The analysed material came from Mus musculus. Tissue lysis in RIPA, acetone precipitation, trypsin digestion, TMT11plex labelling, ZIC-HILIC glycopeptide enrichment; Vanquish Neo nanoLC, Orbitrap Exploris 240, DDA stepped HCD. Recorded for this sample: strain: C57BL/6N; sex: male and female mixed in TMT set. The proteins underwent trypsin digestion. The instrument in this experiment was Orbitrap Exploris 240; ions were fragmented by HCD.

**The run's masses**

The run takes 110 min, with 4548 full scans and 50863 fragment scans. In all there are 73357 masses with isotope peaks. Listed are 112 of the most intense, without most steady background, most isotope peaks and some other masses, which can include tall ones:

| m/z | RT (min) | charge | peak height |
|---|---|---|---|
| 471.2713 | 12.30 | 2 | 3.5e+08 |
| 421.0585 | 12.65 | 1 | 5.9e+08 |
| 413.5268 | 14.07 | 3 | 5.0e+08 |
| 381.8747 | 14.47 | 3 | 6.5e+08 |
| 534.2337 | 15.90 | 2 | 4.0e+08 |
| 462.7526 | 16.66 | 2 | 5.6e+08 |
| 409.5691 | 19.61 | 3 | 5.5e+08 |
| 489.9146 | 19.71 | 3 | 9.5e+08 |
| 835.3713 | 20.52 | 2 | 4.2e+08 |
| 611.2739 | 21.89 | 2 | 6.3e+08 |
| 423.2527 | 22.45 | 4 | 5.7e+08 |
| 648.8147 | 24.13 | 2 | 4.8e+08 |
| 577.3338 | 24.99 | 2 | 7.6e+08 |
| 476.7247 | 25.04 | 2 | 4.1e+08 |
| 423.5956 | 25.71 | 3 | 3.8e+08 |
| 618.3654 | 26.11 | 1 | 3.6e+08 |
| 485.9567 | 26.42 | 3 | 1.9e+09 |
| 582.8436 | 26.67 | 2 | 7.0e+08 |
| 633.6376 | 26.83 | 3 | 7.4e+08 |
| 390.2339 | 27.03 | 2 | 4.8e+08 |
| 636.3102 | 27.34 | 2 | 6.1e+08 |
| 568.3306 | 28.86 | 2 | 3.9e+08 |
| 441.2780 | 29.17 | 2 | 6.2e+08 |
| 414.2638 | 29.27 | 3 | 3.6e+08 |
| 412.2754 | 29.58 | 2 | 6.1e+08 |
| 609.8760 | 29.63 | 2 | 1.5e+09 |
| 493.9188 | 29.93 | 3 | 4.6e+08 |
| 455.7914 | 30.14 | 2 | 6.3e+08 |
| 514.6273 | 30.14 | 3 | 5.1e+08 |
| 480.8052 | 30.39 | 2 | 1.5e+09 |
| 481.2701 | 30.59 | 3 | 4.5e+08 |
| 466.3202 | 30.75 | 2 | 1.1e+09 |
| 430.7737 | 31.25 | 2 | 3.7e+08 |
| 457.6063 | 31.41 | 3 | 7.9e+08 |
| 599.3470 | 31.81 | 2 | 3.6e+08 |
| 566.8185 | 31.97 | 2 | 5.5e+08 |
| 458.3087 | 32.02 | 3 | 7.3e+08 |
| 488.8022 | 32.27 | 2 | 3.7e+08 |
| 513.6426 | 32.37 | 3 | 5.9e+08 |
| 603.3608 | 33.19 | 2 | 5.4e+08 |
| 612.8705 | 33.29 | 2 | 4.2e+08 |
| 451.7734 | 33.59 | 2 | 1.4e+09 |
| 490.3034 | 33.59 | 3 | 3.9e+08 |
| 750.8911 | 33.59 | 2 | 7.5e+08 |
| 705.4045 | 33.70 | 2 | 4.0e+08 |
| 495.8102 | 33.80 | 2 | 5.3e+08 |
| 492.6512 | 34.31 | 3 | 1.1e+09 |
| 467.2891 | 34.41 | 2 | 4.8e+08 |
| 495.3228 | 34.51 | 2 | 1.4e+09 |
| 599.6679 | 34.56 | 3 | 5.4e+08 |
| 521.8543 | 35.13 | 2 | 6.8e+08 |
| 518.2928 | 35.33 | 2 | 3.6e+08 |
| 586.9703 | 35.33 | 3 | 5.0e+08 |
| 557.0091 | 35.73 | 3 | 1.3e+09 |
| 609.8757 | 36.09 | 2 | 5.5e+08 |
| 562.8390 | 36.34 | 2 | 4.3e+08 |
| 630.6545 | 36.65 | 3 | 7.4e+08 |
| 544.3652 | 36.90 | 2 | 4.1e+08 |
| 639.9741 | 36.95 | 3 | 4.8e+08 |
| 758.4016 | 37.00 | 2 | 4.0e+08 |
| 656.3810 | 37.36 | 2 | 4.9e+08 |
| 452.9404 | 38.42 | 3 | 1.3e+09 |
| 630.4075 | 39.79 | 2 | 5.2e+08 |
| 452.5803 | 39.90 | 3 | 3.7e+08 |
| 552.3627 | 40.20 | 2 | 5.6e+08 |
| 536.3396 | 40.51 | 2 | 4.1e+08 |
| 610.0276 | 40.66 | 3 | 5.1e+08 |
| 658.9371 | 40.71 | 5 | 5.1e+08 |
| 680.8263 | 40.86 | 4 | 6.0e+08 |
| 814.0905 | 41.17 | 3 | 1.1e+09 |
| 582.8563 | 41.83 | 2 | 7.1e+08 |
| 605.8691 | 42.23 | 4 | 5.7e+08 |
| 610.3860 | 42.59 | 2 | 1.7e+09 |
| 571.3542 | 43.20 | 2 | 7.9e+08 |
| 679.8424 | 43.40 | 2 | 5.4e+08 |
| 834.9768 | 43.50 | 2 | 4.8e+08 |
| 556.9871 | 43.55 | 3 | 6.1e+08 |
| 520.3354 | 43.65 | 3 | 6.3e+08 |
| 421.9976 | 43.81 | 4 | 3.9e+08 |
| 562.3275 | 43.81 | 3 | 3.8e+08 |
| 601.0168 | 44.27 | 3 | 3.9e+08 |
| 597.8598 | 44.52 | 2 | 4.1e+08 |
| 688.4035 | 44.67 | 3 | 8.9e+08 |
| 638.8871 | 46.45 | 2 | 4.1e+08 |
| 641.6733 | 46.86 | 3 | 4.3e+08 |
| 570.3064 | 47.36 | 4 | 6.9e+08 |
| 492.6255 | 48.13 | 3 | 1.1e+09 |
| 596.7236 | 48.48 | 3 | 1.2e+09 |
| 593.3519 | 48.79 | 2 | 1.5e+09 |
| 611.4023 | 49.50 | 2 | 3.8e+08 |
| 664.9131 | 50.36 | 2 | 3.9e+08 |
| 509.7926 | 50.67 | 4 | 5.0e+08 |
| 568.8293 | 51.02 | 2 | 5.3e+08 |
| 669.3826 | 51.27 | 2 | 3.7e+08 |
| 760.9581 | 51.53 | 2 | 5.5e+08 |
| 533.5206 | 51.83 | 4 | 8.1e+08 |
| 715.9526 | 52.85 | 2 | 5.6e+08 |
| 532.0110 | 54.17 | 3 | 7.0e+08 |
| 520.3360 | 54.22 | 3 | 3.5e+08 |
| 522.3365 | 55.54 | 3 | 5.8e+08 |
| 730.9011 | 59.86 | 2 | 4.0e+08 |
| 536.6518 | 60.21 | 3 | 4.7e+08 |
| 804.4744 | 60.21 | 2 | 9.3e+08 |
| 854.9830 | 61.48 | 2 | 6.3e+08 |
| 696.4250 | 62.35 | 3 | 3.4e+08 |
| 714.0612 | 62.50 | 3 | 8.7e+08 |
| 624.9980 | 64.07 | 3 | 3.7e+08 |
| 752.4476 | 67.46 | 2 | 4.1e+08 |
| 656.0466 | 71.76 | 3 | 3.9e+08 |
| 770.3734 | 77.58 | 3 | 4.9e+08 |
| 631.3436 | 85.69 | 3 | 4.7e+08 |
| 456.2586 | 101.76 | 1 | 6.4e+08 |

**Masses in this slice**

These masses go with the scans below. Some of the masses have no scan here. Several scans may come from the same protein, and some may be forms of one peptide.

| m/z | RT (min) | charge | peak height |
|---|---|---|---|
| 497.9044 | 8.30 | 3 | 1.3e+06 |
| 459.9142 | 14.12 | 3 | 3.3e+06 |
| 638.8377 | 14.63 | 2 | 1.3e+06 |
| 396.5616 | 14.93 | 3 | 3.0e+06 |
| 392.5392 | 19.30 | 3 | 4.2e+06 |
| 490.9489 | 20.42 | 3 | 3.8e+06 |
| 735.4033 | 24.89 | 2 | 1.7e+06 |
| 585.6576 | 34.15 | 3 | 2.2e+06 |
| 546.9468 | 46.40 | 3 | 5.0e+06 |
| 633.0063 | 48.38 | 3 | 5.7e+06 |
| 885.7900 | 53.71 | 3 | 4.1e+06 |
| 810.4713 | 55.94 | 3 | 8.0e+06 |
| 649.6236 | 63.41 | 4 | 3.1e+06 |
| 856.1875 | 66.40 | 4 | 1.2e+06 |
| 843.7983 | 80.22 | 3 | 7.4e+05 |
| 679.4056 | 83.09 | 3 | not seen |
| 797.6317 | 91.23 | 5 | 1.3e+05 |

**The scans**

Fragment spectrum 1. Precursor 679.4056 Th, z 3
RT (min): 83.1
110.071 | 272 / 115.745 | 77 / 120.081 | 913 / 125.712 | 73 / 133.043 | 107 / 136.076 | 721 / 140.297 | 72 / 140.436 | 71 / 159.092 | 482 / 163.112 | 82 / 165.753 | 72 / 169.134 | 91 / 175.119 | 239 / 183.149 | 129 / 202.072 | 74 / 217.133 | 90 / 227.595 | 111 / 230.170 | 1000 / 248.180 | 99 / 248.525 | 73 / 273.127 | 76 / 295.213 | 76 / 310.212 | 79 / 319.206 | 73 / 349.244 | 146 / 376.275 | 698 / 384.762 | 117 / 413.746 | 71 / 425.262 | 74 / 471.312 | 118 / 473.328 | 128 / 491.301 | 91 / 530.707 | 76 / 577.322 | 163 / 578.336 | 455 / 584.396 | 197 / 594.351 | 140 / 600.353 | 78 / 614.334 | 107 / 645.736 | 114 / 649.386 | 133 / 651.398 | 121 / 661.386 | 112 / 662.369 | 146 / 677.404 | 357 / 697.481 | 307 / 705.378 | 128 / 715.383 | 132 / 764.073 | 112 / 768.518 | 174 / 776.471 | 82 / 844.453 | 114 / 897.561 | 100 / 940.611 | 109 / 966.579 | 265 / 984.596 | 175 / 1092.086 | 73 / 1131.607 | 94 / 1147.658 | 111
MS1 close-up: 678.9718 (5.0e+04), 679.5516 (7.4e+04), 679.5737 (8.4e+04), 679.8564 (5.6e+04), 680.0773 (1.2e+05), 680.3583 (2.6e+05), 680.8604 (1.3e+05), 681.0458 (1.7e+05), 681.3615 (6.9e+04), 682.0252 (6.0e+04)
Ion assignments:
ion	m/z
y_1 +K(+229.16)	376.275
y_2 +D	491.301
y_3 +S	578.336
y_4 +V	677.404
y_5 +V	776.471
b_3 +(+229.16)-ILQ	584.396
b_4 +I	697.481
b_5 +A	768.518
b_6 +E	897.561
b_7 +S	984.596
b_8 +Y	1147.658
b_7-H2O	966.579
immonium Y	136.076
intact tag	230.170
Leading candidate: (+229.16)-ILQIAESYLVVSDK(+229.16) (very strong)
From: Tubulin-specific chaperone D (Tbcd, Q8BYA0)

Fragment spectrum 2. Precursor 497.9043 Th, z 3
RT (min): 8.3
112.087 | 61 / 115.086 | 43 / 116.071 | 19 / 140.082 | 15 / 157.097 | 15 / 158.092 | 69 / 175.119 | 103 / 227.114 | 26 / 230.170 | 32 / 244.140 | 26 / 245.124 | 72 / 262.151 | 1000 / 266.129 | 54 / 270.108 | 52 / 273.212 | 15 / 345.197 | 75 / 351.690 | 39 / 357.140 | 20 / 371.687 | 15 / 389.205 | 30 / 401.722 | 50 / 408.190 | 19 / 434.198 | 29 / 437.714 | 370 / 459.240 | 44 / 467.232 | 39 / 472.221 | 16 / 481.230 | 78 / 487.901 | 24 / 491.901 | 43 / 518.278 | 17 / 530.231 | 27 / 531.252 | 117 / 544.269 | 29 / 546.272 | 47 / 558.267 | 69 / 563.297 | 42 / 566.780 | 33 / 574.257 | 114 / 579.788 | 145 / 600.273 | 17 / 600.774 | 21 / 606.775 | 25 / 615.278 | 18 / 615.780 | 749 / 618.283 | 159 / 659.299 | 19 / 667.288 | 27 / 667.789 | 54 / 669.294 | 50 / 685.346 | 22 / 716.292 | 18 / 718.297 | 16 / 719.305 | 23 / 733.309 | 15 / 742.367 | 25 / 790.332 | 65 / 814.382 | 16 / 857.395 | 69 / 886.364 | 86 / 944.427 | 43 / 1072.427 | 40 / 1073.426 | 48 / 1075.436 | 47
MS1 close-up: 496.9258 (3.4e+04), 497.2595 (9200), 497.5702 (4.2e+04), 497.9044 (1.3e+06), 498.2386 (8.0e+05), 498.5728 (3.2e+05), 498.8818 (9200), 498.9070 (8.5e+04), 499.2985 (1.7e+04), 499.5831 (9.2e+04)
Ion assignments:
ion	m/z
y_1 +R	175.119
y_2 +S	262.151
y_4 +GD	434.198
y_5 +P	531.252
y_5++	266.129
y_6 +S	618.283
y_7 +D	733.309
y_8 +G	790.332
y_12++	574.257
b_1 +(+229.16)-D	345.197
b_3 +GG	459.240
b_4 +S	546.272
b_5++ +R	351.690
b_7++ +GD	437.714
b_8++ +S	481.230
b_10++ +PG	558.267
b_11++ +D	615.780
b_12++ +S	659.299
y_1-NH3	158.092
y_2-H2O	244.140
y_2-NH3	245.124
y_6-H2O	600.273
b_5-NH3	685.346
b_6-NH3	742.367
b_6-NH3++	371.687
b_7-NH3	857.395
b_8-NH3	944.427
b_8-H2O++	472.221
b_11-H2O++	606.775
a_4	518.278
precursor-H2O+++	491.901
internal PGD	270.108
internal GDSP	357.140
immonium R-NH3	112.087
intact tag	230.170
Leading candidate: (+229.16)-DGGSRGDSPGDSR (very strong)
From: Fibrinogen alpha chain (Fga, E9PV24)

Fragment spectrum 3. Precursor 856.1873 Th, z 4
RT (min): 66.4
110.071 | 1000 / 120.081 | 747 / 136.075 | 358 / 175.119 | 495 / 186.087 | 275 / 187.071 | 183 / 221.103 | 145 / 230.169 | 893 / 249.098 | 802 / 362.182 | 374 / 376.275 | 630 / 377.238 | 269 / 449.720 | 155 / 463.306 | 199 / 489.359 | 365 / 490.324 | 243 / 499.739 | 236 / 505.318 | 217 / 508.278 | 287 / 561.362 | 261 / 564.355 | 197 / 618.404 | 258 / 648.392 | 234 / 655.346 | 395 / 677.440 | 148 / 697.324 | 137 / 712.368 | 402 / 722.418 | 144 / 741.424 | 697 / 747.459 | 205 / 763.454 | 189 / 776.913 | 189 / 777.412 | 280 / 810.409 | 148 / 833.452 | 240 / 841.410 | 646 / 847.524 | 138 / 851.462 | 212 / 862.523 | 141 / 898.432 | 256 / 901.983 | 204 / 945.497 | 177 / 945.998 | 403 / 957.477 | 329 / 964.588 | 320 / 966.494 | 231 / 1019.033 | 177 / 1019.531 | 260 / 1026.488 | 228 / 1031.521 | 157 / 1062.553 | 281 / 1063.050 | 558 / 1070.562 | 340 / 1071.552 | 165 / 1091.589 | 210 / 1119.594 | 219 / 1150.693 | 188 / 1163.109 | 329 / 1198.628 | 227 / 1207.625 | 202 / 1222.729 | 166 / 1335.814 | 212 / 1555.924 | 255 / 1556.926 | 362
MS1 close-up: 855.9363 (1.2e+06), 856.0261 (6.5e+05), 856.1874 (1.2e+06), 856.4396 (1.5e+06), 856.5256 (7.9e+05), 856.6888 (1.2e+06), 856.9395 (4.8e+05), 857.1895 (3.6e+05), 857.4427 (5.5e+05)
Ion assignments:
ion	m/z
y_1 +R	175.119
y_6	722.418
y_7 +E	851.462
y_8 +D	966.494
y_11++ +NK(+229.16)D	776.913
y_12++ +L	833.452
y_13++ +H	901.983
y_14++ +S	945.497
y_15++ +F	1019.033
y_16++ +S	1062.553
b_2 +(+229.16)-MF	508.278
b_3 +F	655.346
b_4 +G	712.368
b_5 +E	841.410
b_6 +G	898.432
b_7 +Q	1026.488
immonium H	110.071
immonium F	120.081
immonium Y	136.075
intact tag	230.169
y_11++ iso1	777.412
y_14++ iso1	945.998
y_15++ iso1	1019.531
y_16++ iso1	1063.050
Leading candidate: (+229.16)-MFFGEGQASLSFSHLNK(+229.16)DDEGLYTLR via the M+1 peak (very strong)
From: Myomesin 2 (Myom2, Q14BI5)

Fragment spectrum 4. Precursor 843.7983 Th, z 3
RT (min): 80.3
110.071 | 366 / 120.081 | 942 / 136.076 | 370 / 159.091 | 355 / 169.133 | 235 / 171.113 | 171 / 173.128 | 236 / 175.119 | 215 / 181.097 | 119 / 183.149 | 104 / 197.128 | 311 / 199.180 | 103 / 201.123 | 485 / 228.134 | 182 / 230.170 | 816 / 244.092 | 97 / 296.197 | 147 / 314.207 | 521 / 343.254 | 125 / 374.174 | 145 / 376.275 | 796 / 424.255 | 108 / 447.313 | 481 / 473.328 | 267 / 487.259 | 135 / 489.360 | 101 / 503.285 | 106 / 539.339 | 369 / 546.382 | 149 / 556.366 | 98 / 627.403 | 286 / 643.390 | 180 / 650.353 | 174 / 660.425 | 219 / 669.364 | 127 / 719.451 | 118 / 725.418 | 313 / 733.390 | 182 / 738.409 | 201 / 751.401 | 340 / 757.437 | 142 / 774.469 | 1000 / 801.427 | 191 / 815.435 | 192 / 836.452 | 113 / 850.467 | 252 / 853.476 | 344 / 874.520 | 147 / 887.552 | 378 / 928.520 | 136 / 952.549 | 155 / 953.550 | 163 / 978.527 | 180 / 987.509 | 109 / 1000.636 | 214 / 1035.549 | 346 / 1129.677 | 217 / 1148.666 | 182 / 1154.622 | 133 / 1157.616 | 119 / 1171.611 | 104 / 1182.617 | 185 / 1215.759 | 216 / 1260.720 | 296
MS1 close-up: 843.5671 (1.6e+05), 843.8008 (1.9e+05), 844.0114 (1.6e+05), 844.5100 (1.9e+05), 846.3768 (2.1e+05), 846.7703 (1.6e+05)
Ion assignments:
ion	m/z
y_1 +K(+229.16)	376.275
y_2 +Y	539.339
y_3 +W	725.418
y_4 +Q	853.476
y_5 +V	952.549
y_7 +PV	1148.666
b_1 +(+229.16)-L	343.254
b_2 +C(+57.02)	503.285
b_3 +F	650.353
b_4 +T	751.401
b_5 +V	850.467
b_6 +Q	978.527
b_7 +G	1035.549
b_8 +F	1182.617
y_4-NH3	836.452
y_10-H2O++	738.409
b_4-H2O	733.390
a_8	1154.622
internal PVV	296.197
internal PVVQ	424.255
immonium F	120.081
immonium Y	136.076
immonium W	159.091
intact tag	230.170
y_5 iso1	953.550
Leading candidate: (+229.16)-LC(+57.02)FTVQGFPTPVVQWYK(+229.16) via the M+1 peak (very strong)
From: Myomesin 2 (Myom2, Q14BI5)

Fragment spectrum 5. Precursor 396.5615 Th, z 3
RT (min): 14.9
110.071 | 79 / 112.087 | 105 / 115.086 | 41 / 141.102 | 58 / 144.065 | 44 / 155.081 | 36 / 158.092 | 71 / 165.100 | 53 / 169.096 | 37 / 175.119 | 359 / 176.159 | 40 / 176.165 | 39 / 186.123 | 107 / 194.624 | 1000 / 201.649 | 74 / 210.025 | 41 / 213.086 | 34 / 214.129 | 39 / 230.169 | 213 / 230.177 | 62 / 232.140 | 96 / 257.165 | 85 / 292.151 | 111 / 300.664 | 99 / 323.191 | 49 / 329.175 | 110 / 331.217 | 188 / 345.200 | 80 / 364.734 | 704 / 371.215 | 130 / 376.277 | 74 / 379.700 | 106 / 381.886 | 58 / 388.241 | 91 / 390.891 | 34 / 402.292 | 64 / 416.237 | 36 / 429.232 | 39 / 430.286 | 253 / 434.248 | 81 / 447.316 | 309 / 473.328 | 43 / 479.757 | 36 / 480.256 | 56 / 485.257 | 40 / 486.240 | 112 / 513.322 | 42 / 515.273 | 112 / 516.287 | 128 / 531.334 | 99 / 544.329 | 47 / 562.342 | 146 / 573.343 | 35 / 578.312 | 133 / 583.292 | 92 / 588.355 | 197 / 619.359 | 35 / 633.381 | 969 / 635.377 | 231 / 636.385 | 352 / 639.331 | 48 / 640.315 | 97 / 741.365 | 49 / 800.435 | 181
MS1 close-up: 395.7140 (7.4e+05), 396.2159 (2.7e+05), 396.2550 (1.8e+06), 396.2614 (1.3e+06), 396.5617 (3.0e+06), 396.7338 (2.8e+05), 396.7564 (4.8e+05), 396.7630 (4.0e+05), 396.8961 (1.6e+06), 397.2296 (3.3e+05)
Ion assignments:
ion	m/z
y_1 +R	175.119
y_3 +GR	388.241
y_3++	194.624
y_5++ +PD	300.664
y_6++ +G	329.175
y_7++ +T	379.700
y_8++ +V	429.232
b_1 +(+229.16)-T	331.217
b_2 +V	430.286
b_3 +T	531.334
b_4 +G	588.355
b_6 +PD	800.435
y_1-NH3	158.092
y_3-NH3	371.215
y_4-H2O	485.257
y_4-NH3	486.240
y_5-NH3	583.292
y_5-NH3++	292.151
y_6-H2O	639.331
y_6-NH3	640.315
y_7-NH3	741.365
b_3-H2O	513.322
a_2	402.292
internal GP	155.081
internal PD	213.086
internal GR	214.129
immonium R-NH3	112.087
intact tag	230.169
Leading candidate: (+229.16)-TVTGPDGRR (very strong)
From: Fibrinogen alpha chain (Fga, E9PV24)

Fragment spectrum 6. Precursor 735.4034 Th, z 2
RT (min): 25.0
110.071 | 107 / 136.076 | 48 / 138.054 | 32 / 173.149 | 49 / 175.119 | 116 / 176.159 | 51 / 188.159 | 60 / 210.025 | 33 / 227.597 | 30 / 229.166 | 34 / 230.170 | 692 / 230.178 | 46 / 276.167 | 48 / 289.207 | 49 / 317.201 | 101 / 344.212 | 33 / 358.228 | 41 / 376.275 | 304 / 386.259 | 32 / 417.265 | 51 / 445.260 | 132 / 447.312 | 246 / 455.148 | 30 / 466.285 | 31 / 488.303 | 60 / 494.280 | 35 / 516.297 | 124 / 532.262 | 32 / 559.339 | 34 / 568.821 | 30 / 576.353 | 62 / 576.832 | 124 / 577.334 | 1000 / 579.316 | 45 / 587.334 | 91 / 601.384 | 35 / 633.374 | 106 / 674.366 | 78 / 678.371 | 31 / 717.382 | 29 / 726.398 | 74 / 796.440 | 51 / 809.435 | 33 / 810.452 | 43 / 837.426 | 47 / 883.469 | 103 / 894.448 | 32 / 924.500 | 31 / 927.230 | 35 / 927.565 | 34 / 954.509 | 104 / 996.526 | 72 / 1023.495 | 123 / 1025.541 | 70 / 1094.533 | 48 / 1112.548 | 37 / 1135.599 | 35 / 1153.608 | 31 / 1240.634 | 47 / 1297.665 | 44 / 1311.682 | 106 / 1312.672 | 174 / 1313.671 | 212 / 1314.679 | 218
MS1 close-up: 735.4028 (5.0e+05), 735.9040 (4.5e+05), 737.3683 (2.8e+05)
Ion assignments:
ion	m/z
y_1 +K(+229.16)	376.275
y_2 +A	447.312
y_3 +E	576.353
y_4 +G	633.374
y_5 +Y	796.440
y_6 +S	883.469
y_7 +A	954.509
y_8 +A	1025.541
y_9 +Q	1153.608
b_1 +(+229.16)-S	317.201
b_2 +Q	445.260
b_3 +A	516.297
b_4 +A	587.334
b_5 +S	674.366
b_6 +Y	837.426
b_7 +G	894.448
b_8 +E	1023.495
b_9 +A	1094.533
y_9-H2O	1135.599
a_1	289.207
a_2	417.265
a_3	488.303
a_4	559.339
a_6	809.435
precursor-H2O++	726.398
immonium Y	136.076
intact tag	230.170
Leading candidate: (+229.16)-SQAASYGEAK(+229.16) (very strong)
From: Myomesin 2 (Myom2, Q14BI5)

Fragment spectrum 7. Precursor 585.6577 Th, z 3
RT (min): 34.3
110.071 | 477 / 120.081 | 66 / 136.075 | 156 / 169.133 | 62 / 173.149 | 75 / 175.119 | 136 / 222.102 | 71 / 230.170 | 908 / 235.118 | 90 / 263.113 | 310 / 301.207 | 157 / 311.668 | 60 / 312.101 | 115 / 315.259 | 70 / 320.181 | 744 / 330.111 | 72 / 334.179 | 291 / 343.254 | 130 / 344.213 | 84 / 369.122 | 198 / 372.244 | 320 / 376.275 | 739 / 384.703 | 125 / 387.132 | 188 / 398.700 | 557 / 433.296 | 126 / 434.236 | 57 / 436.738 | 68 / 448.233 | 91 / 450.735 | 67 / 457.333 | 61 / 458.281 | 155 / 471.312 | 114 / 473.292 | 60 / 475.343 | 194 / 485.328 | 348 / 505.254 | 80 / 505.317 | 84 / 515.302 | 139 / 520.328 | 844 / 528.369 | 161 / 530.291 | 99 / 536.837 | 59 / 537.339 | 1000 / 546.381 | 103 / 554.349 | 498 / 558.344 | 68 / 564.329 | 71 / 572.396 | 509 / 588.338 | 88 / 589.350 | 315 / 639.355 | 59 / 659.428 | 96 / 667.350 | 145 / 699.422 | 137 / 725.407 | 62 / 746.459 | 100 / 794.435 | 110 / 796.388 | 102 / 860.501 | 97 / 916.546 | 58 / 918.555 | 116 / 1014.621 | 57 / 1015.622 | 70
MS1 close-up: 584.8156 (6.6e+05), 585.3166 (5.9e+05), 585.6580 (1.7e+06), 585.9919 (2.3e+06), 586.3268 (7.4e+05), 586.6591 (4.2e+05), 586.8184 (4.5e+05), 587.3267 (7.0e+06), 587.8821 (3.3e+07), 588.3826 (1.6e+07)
Ion assignments:
ion	m/z
y_1 +K(+229.16)	376.275
y_2 +V	475.343
y_3 +P	572.396
y_4 +S	659.428
y_5 +S	746.459
y_6 +N	860.501
b_1 +(+229.16)-N	344.213
b_2 +W	530.291
b_3 +H	667.350
b_3++	334.179
b_4 +E	796.388
b_4++	398.700
b_5++ +V	448.233
b_6++ +N	505.254
y_2-H2O	457.333
a_3	639.355
immonium H	110.071
intact tag	230.170
Leading candidate: (+229.16)-NWHEVNSSPVK(+229.16) (very strong)
From: Myomesin 2 (Myom2, Q14BI5)

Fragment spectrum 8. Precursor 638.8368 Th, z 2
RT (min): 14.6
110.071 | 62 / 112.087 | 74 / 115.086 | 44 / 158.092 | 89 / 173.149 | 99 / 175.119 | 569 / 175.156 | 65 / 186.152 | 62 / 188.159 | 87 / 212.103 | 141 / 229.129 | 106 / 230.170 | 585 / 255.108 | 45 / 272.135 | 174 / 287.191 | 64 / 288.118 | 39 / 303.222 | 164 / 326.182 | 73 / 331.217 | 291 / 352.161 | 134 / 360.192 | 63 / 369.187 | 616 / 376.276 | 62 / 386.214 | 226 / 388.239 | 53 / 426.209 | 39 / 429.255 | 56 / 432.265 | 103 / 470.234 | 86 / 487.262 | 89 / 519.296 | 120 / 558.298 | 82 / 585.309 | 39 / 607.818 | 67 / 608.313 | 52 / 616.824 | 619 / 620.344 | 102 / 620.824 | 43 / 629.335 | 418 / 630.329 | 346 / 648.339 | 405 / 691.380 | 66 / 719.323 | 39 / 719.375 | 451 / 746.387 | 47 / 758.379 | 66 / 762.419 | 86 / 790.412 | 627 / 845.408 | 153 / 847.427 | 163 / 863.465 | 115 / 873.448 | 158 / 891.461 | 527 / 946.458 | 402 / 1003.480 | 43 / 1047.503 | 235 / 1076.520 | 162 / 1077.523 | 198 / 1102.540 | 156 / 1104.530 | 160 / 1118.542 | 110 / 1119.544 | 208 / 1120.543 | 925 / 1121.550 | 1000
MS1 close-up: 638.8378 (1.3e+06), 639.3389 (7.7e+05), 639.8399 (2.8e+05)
Ion assignments:
ion	m/z
y_1 +R	175.119
y_3 +PN	386.214
y_4 +T	487.262
y_5 +A	558.298
y_6 +A	629.335
y_7 +E	758.379
y_8 +S	845.408
y_9 +T	946.458
b_1 +(+229.16)-T	331.217
b_2 +T	432.265
b_3 +S	519.296
b_4 +E	648.339
b_5 +A	719.375
b_6 +A	790.412
b_7 +T	891.461
y_1-NH3	158.092
y_2-NH3	272.135
y_3-NH3	369.187
y_4-NH3	470.234
b_7-H2O	873.448
a_1	303.222
a_4	620.344
a_5	691.380
a_6	762.419
a_7	863.465
precursor-NH3++	630.329
internal PN	212.103
internal SEA	288.118
immonium R-NH3	112.087
intact tag	230.170
Leading candidate: (+229.16)-TTSEAATPNR (very strong)
From: Myomesin 2 (Myom2, Q14BI5)

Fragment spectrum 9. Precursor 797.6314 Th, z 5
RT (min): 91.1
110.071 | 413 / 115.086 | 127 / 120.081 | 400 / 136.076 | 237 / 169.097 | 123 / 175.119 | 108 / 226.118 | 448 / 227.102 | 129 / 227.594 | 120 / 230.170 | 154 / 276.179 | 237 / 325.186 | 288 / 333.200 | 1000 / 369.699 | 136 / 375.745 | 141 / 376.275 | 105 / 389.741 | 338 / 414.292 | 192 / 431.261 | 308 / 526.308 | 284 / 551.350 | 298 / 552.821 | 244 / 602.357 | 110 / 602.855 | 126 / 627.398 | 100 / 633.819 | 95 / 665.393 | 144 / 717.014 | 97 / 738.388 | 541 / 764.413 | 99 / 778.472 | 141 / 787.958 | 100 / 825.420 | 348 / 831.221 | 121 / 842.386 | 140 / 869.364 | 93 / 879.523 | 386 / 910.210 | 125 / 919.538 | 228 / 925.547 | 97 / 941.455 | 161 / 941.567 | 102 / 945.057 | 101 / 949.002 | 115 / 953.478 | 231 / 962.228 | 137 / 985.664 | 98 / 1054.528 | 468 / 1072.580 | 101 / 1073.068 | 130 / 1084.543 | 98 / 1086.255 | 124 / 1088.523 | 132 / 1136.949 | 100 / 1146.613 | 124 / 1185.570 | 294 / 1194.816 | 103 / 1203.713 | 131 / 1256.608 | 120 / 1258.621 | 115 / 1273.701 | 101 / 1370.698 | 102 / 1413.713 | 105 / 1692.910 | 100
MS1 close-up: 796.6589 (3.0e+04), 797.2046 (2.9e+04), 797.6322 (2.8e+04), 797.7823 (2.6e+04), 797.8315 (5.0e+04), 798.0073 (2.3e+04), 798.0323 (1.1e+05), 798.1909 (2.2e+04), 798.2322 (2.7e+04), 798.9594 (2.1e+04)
Ion assignments:
ion	m/z
y_1 +R	175.119
y_4 +LHT	526.308
y_6 +PD	738.388
y_6++	369.699
y_7 +S	825.420
y_8 +Q	953.478
y_9 +T	1054.528
y_10 +M	1185.570
y_15	1692.910
b_2 +(+229.16)-AL	414.292
b_3 +H	551.350
b_3++	276.179
b_4 +N	665.393
b_4++	333.200
b_5 +L	778.472
b_5++	389.741
b_6 +T	879.523
b_8++ +PQ	552.821
b_9 +V	1203.713
b_9++	602.357
b_17++	1072.580
b_18+++ +F	764.413
b_6-H2O++	431.261
internal PA	169.097
internal PQ	226.118
internal PE	227.102
internal PQV	325.186
immonium H	110.071
immonium F	120.081
immonium Y	136.076
intact tag	230.170
b_9++ iso1	602.855
Leading candidate: (+229.16)-ALHNLTPQVPEYIAMHVFPALLLMTQSPDLHTR via the M+1 peak (very strong)
From: Tubulin-specific chaperone D (Tbcd, Q8BYA0)

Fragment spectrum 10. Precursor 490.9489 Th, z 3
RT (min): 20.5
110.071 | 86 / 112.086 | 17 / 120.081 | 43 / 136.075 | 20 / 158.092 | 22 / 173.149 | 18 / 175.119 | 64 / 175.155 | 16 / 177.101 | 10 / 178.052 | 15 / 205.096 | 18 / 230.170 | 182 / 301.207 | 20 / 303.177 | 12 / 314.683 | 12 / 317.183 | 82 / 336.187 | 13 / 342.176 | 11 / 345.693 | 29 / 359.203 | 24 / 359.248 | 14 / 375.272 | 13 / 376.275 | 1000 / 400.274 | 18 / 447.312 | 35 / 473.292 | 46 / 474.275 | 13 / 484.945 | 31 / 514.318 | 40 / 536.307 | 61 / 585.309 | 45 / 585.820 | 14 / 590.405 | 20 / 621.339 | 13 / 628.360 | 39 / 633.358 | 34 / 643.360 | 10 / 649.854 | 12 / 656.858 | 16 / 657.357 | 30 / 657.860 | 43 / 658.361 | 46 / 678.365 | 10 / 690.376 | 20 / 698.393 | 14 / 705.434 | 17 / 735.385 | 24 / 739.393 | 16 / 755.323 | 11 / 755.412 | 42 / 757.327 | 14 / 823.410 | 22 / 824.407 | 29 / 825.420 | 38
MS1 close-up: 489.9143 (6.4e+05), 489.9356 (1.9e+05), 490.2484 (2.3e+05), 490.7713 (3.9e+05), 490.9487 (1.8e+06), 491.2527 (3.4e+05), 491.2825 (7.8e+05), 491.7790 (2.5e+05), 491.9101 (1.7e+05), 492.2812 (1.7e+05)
Ion assignments:
ion	m/z
y_1 +R	175.119
y_3 +PS	359.203
y_11++	585.820
b_1 +(+229.16)-A	301.207
b_2 +V	400.274
b_3 +N	514.318
b_4 +N	628.360
y_1-NH3	158.092
y_3-NH3	342.176
y_5-NH3	585.309
y_6-NH3	698.393
y_7-NH3	755.412
b_6-NH3	739.393
precursor-H2O+++	484.945
immonium R-NH3	112.086
intact tag	230.170
Leading candidate: (+229.16)-AVNNAGISRPSR (very strong)
From: Myomesin 2 (Myom2, Q14BI5)

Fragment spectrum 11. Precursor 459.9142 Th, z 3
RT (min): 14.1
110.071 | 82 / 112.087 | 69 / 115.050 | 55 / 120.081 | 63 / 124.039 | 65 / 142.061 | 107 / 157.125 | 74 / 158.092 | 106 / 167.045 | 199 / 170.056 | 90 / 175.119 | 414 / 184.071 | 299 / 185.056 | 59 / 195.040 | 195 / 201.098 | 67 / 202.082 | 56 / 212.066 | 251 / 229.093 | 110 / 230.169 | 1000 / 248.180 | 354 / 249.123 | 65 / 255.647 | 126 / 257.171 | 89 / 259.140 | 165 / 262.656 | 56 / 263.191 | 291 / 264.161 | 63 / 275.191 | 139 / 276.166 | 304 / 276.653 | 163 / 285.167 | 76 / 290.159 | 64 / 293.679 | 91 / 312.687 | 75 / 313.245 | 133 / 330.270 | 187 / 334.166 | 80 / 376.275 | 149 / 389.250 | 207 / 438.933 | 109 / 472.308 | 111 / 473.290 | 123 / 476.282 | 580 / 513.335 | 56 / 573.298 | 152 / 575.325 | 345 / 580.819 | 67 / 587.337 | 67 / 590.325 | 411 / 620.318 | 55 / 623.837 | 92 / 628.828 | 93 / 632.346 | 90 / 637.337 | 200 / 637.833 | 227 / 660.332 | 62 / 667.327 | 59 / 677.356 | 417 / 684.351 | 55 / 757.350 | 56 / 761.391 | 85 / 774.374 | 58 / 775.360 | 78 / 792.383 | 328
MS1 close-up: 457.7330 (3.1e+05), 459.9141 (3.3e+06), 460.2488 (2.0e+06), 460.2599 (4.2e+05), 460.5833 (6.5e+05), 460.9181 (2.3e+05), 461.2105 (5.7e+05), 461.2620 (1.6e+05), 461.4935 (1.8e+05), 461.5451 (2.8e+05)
Ion assignments:
ion	m/z
y_1 +R	175.119
y_2 +T	276.166
y_3 +L	389.250
y_4 +S	476.282
y_5 +N	590.325
y_6 +S	677.356
y_7 +D	792.383
y_8++ +K(+229.16)	575.325
y_9++ +N	632.346
b_2 +NN	229.093
b_3++ +K(+229.16)	293.679
y_1-NH3	158.092
y_2-NH3	259.140
y_5-NH3	573.298
y_6-NH3	660.332
y_7-H2O	774.374
y_7-NH3	775.360
y_9-NH3++	623.837
b_2-NH3	212.066
b_3-NH3++	285.167
b_4-NH3	684.351
a_2	201.098
internal SN-H2O	184.071
internal SN	202.082
internal NK(+229.16)	472.308
internal K(+229.16)D	473.290
internal NK(+229.16)D	587.337
immonium R-NH3	112.087
intact tag	230.169
Leading candidate: NNK(+229.16)DSNSLTR (very strong)
From: Fibrinogen alpha chain (Fga, E9PV24)

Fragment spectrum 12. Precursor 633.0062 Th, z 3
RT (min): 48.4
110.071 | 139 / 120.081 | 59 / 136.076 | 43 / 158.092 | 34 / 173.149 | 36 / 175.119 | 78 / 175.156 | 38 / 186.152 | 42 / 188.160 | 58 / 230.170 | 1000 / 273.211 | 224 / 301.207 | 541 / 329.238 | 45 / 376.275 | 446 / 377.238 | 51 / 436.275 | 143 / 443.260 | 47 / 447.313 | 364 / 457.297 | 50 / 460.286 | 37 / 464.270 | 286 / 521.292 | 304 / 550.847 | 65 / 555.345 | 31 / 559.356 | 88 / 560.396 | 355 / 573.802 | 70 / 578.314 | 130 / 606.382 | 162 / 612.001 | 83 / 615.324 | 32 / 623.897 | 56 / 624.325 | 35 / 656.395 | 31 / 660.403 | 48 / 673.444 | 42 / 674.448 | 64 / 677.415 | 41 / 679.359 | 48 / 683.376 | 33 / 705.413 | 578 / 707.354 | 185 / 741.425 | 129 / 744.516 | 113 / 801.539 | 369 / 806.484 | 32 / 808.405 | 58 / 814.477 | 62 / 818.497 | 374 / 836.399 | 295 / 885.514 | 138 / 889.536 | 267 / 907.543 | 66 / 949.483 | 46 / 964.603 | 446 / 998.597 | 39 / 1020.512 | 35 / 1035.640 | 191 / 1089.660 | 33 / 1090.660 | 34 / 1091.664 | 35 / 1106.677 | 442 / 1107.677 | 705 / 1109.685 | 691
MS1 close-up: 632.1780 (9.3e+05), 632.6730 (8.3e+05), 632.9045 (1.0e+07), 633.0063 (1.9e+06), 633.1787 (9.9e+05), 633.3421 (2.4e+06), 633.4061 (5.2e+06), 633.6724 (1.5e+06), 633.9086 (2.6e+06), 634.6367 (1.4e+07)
Ion assignments:
ion	m/z
y_1 +R	175.119
y_7	814.477
y_8 +A	885.514
y_8++	443.260
y_9 +L	998.597
b_1 +(+229.16)-A	301.207
y_1-NH3	158.092
a_1	273.211
immonium H	110.071
Leading candidate: (+229.16)-AWHGGC(+57.02)LALAELGRR via the M+1 peak (very weak)
From: Tubulin-specific chaperone D (Tbcd, Q8BYA0), if the peptide is right

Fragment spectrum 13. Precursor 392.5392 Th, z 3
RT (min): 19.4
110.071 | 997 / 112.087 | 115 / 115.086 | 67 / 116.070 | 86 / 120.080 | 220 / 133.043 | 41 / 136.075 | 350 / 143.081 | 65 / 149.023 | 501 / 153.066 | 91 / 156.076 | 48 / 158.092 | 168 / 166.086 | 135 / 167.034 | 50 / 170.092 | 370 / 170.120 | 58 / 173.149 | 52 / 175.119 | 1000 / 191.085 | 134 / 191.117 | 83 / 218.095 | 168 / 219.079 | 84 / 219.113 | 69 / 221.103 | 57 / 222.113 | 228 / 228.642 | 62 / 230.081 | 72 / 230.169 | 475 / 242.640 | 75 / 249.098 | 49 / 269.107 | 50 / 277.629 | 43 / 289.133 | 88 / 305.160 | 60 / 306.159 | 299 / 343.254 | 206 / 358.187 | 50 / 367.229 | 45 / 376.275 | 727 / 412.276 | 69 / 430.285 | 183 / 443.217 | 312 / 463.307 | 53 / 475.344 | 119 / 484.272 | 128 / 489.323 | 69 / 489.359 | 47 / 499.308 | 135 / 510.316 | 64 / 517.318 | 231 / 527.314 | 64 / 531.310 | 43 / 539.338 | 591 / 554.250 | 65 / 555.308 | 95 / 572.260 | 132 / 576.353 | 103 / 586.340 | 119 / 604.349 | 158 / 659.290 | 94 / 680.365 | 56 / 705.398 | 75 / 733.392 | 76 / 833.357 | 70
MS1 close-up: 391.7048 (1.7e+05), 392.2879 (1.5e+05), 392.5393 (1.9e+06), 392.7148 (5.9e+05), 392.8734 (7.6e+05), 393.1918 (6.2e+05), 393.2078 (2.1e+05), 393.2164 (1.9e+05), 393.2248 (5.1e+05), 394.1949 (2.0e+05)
Ion assignments:
ion	m/z
y_1 +R	175.119
y_2 +M	306.159
y_3 +H	443.217
y_3++	222.113
y_4 +E	572.260
y_5 +S	659.290
y_7 +SS	833.357
b_1 +(+229.16)-I	343.254
b_2 +S	430.285
b_3 +S	517.318
b_4 +S	604.349
b_5 +E	733.392
y_1-NH3	158.092
y_2-NH3	289.133
y_4-H2O	554.250
y_4-H2O++	277.629
b_2-H2O	412.276
b_3-H2O	499.308
b_4-H2O	586.340
a_3	489.323
a_4	576.353
a_5	705.398
internal HM	269.107
immonium H	110.071
immonium R-NH3	112.087
intact tag	230.169
Leading candidate: (+229.16)-ISSSEHMR (very strong)
From: Myomesin 2 (Myom2, Q14BI5)

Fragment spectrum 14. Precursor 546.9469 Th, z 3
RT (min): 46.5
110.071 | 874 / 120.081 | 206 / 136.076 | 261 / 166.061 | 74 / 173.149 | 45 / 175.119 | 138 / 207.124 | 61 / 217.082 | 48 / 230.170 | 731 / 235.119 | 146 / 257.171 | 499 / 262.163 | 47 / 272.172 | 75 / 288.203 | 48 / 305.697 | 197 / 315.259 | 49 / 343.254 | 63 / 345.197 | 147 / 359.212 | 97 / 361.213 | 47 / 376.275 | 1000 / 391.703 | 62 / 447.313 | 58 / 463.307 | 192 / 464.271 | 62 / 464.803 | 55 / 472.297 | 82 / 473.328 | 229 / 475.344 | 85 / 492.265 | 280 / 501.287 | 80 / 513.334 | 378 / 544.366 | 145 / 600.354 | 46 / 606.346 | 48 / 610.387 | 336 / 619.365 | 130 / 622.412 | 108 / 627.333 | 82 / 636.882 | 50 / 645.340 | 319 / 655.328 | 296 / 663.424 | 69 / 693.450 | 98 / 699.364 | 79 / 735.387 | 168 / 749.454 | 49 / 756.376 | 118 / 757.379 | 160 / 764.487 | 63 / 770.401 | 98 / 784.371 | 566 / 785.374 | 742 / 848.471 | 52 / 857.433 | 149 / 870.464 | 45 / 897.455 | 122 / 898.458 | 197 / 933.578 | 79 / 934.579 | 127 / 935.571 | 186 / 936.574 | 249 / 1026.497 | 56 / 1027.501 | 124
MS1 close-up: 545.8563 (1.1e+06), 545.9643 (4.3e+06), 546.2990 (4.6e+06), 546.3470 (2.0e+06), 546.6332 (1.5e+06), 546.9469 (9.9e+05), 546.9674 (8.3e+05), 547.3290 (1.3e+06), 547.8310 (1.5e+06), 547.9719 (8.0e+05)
Ion assignments:
ion	m/z
y_1 +R	175.119
y_5	699.364
y_6 +A	770.401
y_7 +S	857.433
b_5	645.340
b_6++ +H	391.703
b_5-H2O	627.333
immonium H	110.071
immonium F	120.081
intact tag	230.170
Leading candidate: (+229.16)-GGVSDHSAFMFVR (strong)
From: Myomesin 2 (Myom2, Q14BI5)
Probable second peptide in the scan: (+229.16)-DFYELEPHK(+229.16) [z=3] - y_1 376.275, b_2 492.265, y_2 513.334, y_3 610.387, b_3 655.328, b_4 784.371, b_5 897.455, b_6 1026.497

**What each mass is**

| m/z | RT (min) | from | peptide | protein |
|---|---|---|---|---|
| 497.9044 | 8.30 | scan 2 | (+229.16)-DGGSRGDSPGDSR | Fga |
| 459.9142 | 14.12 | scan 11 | NNK(+229.16)DSNSLTR | Fga |
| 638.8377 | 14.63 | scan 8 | (+229.16)-TTSEAATPNR | Myom2 |
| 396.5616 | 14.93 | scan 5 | (+229.16)-TVTGPDGRR | Fga |
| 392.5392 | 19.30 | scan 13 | (+229.16)-ISSSEHMR | Myom2 |
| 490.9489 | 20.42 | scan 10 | (+229.16)-AVNNAGISRPSR | Myom2 |
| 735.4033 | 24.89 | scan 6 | (+229.16)-SQAASYGEAK(+229.16) | Myom2 |
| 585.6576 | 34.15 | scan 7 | (+229.16)-NWHEVNSSPVK(+229.16) | Myom2 |
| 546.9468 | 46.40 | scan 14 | (+229.16)-GGVSDHSAFMFVR | Myom2 |
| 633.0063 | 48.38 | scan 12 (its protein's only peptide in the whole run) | (+229.16)-AWHGGC(+57.02)LALAELGRR via the M+1 peak (only a guess) | Tbcd, if the peptide is right (rests on one peptide) |
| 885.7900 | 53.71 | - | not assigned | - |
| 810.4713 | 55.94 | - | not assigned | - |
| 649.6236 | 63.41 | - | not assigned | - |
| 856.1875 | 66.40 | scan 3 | (+229.16)-MFFGEGQASLSFSHLNK(+229.16)DDEGLYTLR via the M+1 peak | Myom2 |
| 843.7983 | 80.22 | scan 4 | (+229.16)-LC(+57.02)FTVQGFPTPVVQWYK(+229.16) via the M+1 peak | Myom2 |
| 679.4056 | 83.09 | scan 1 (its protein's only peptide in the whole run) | (+229.16)-ILQIAESYLVVSDK(+229.16) | Tbcd (rests on one peptide) |
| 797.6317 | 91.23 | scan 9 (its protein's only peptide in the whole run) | (+229.16)-ALHNLTPQVPEYIAMHVFPALLLMTQSPDLHTR via the M+1 peak | Tbcd (rests on one peptide) |

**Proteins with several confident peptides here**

- Scans 1 and 9: 2 peptides of Tubulin-specific chaperone D (Tbcd, Q8BYA0). These scans cover residues 189-202 and 588-620 of its 1196 residues. Scan 12 may belong here too.
- Scans 2, 5 and 11: 3 peptides of Fibrinogen alpha chain (Fga, E9PV24). These scans cover residues 99-108, 268-280 and 415-423 of its 789 residues.
- Scans 3, 4, 6, 7, 8, 10, 13 and 14: 8 peptides of Myomesin 2 (Myom2, Q14BI5). These scans cover residues 91-100, 173-189, 331-356, 361-373, 459-470, 756-766, 861-870 and 1271-1278 of its 1463 residues.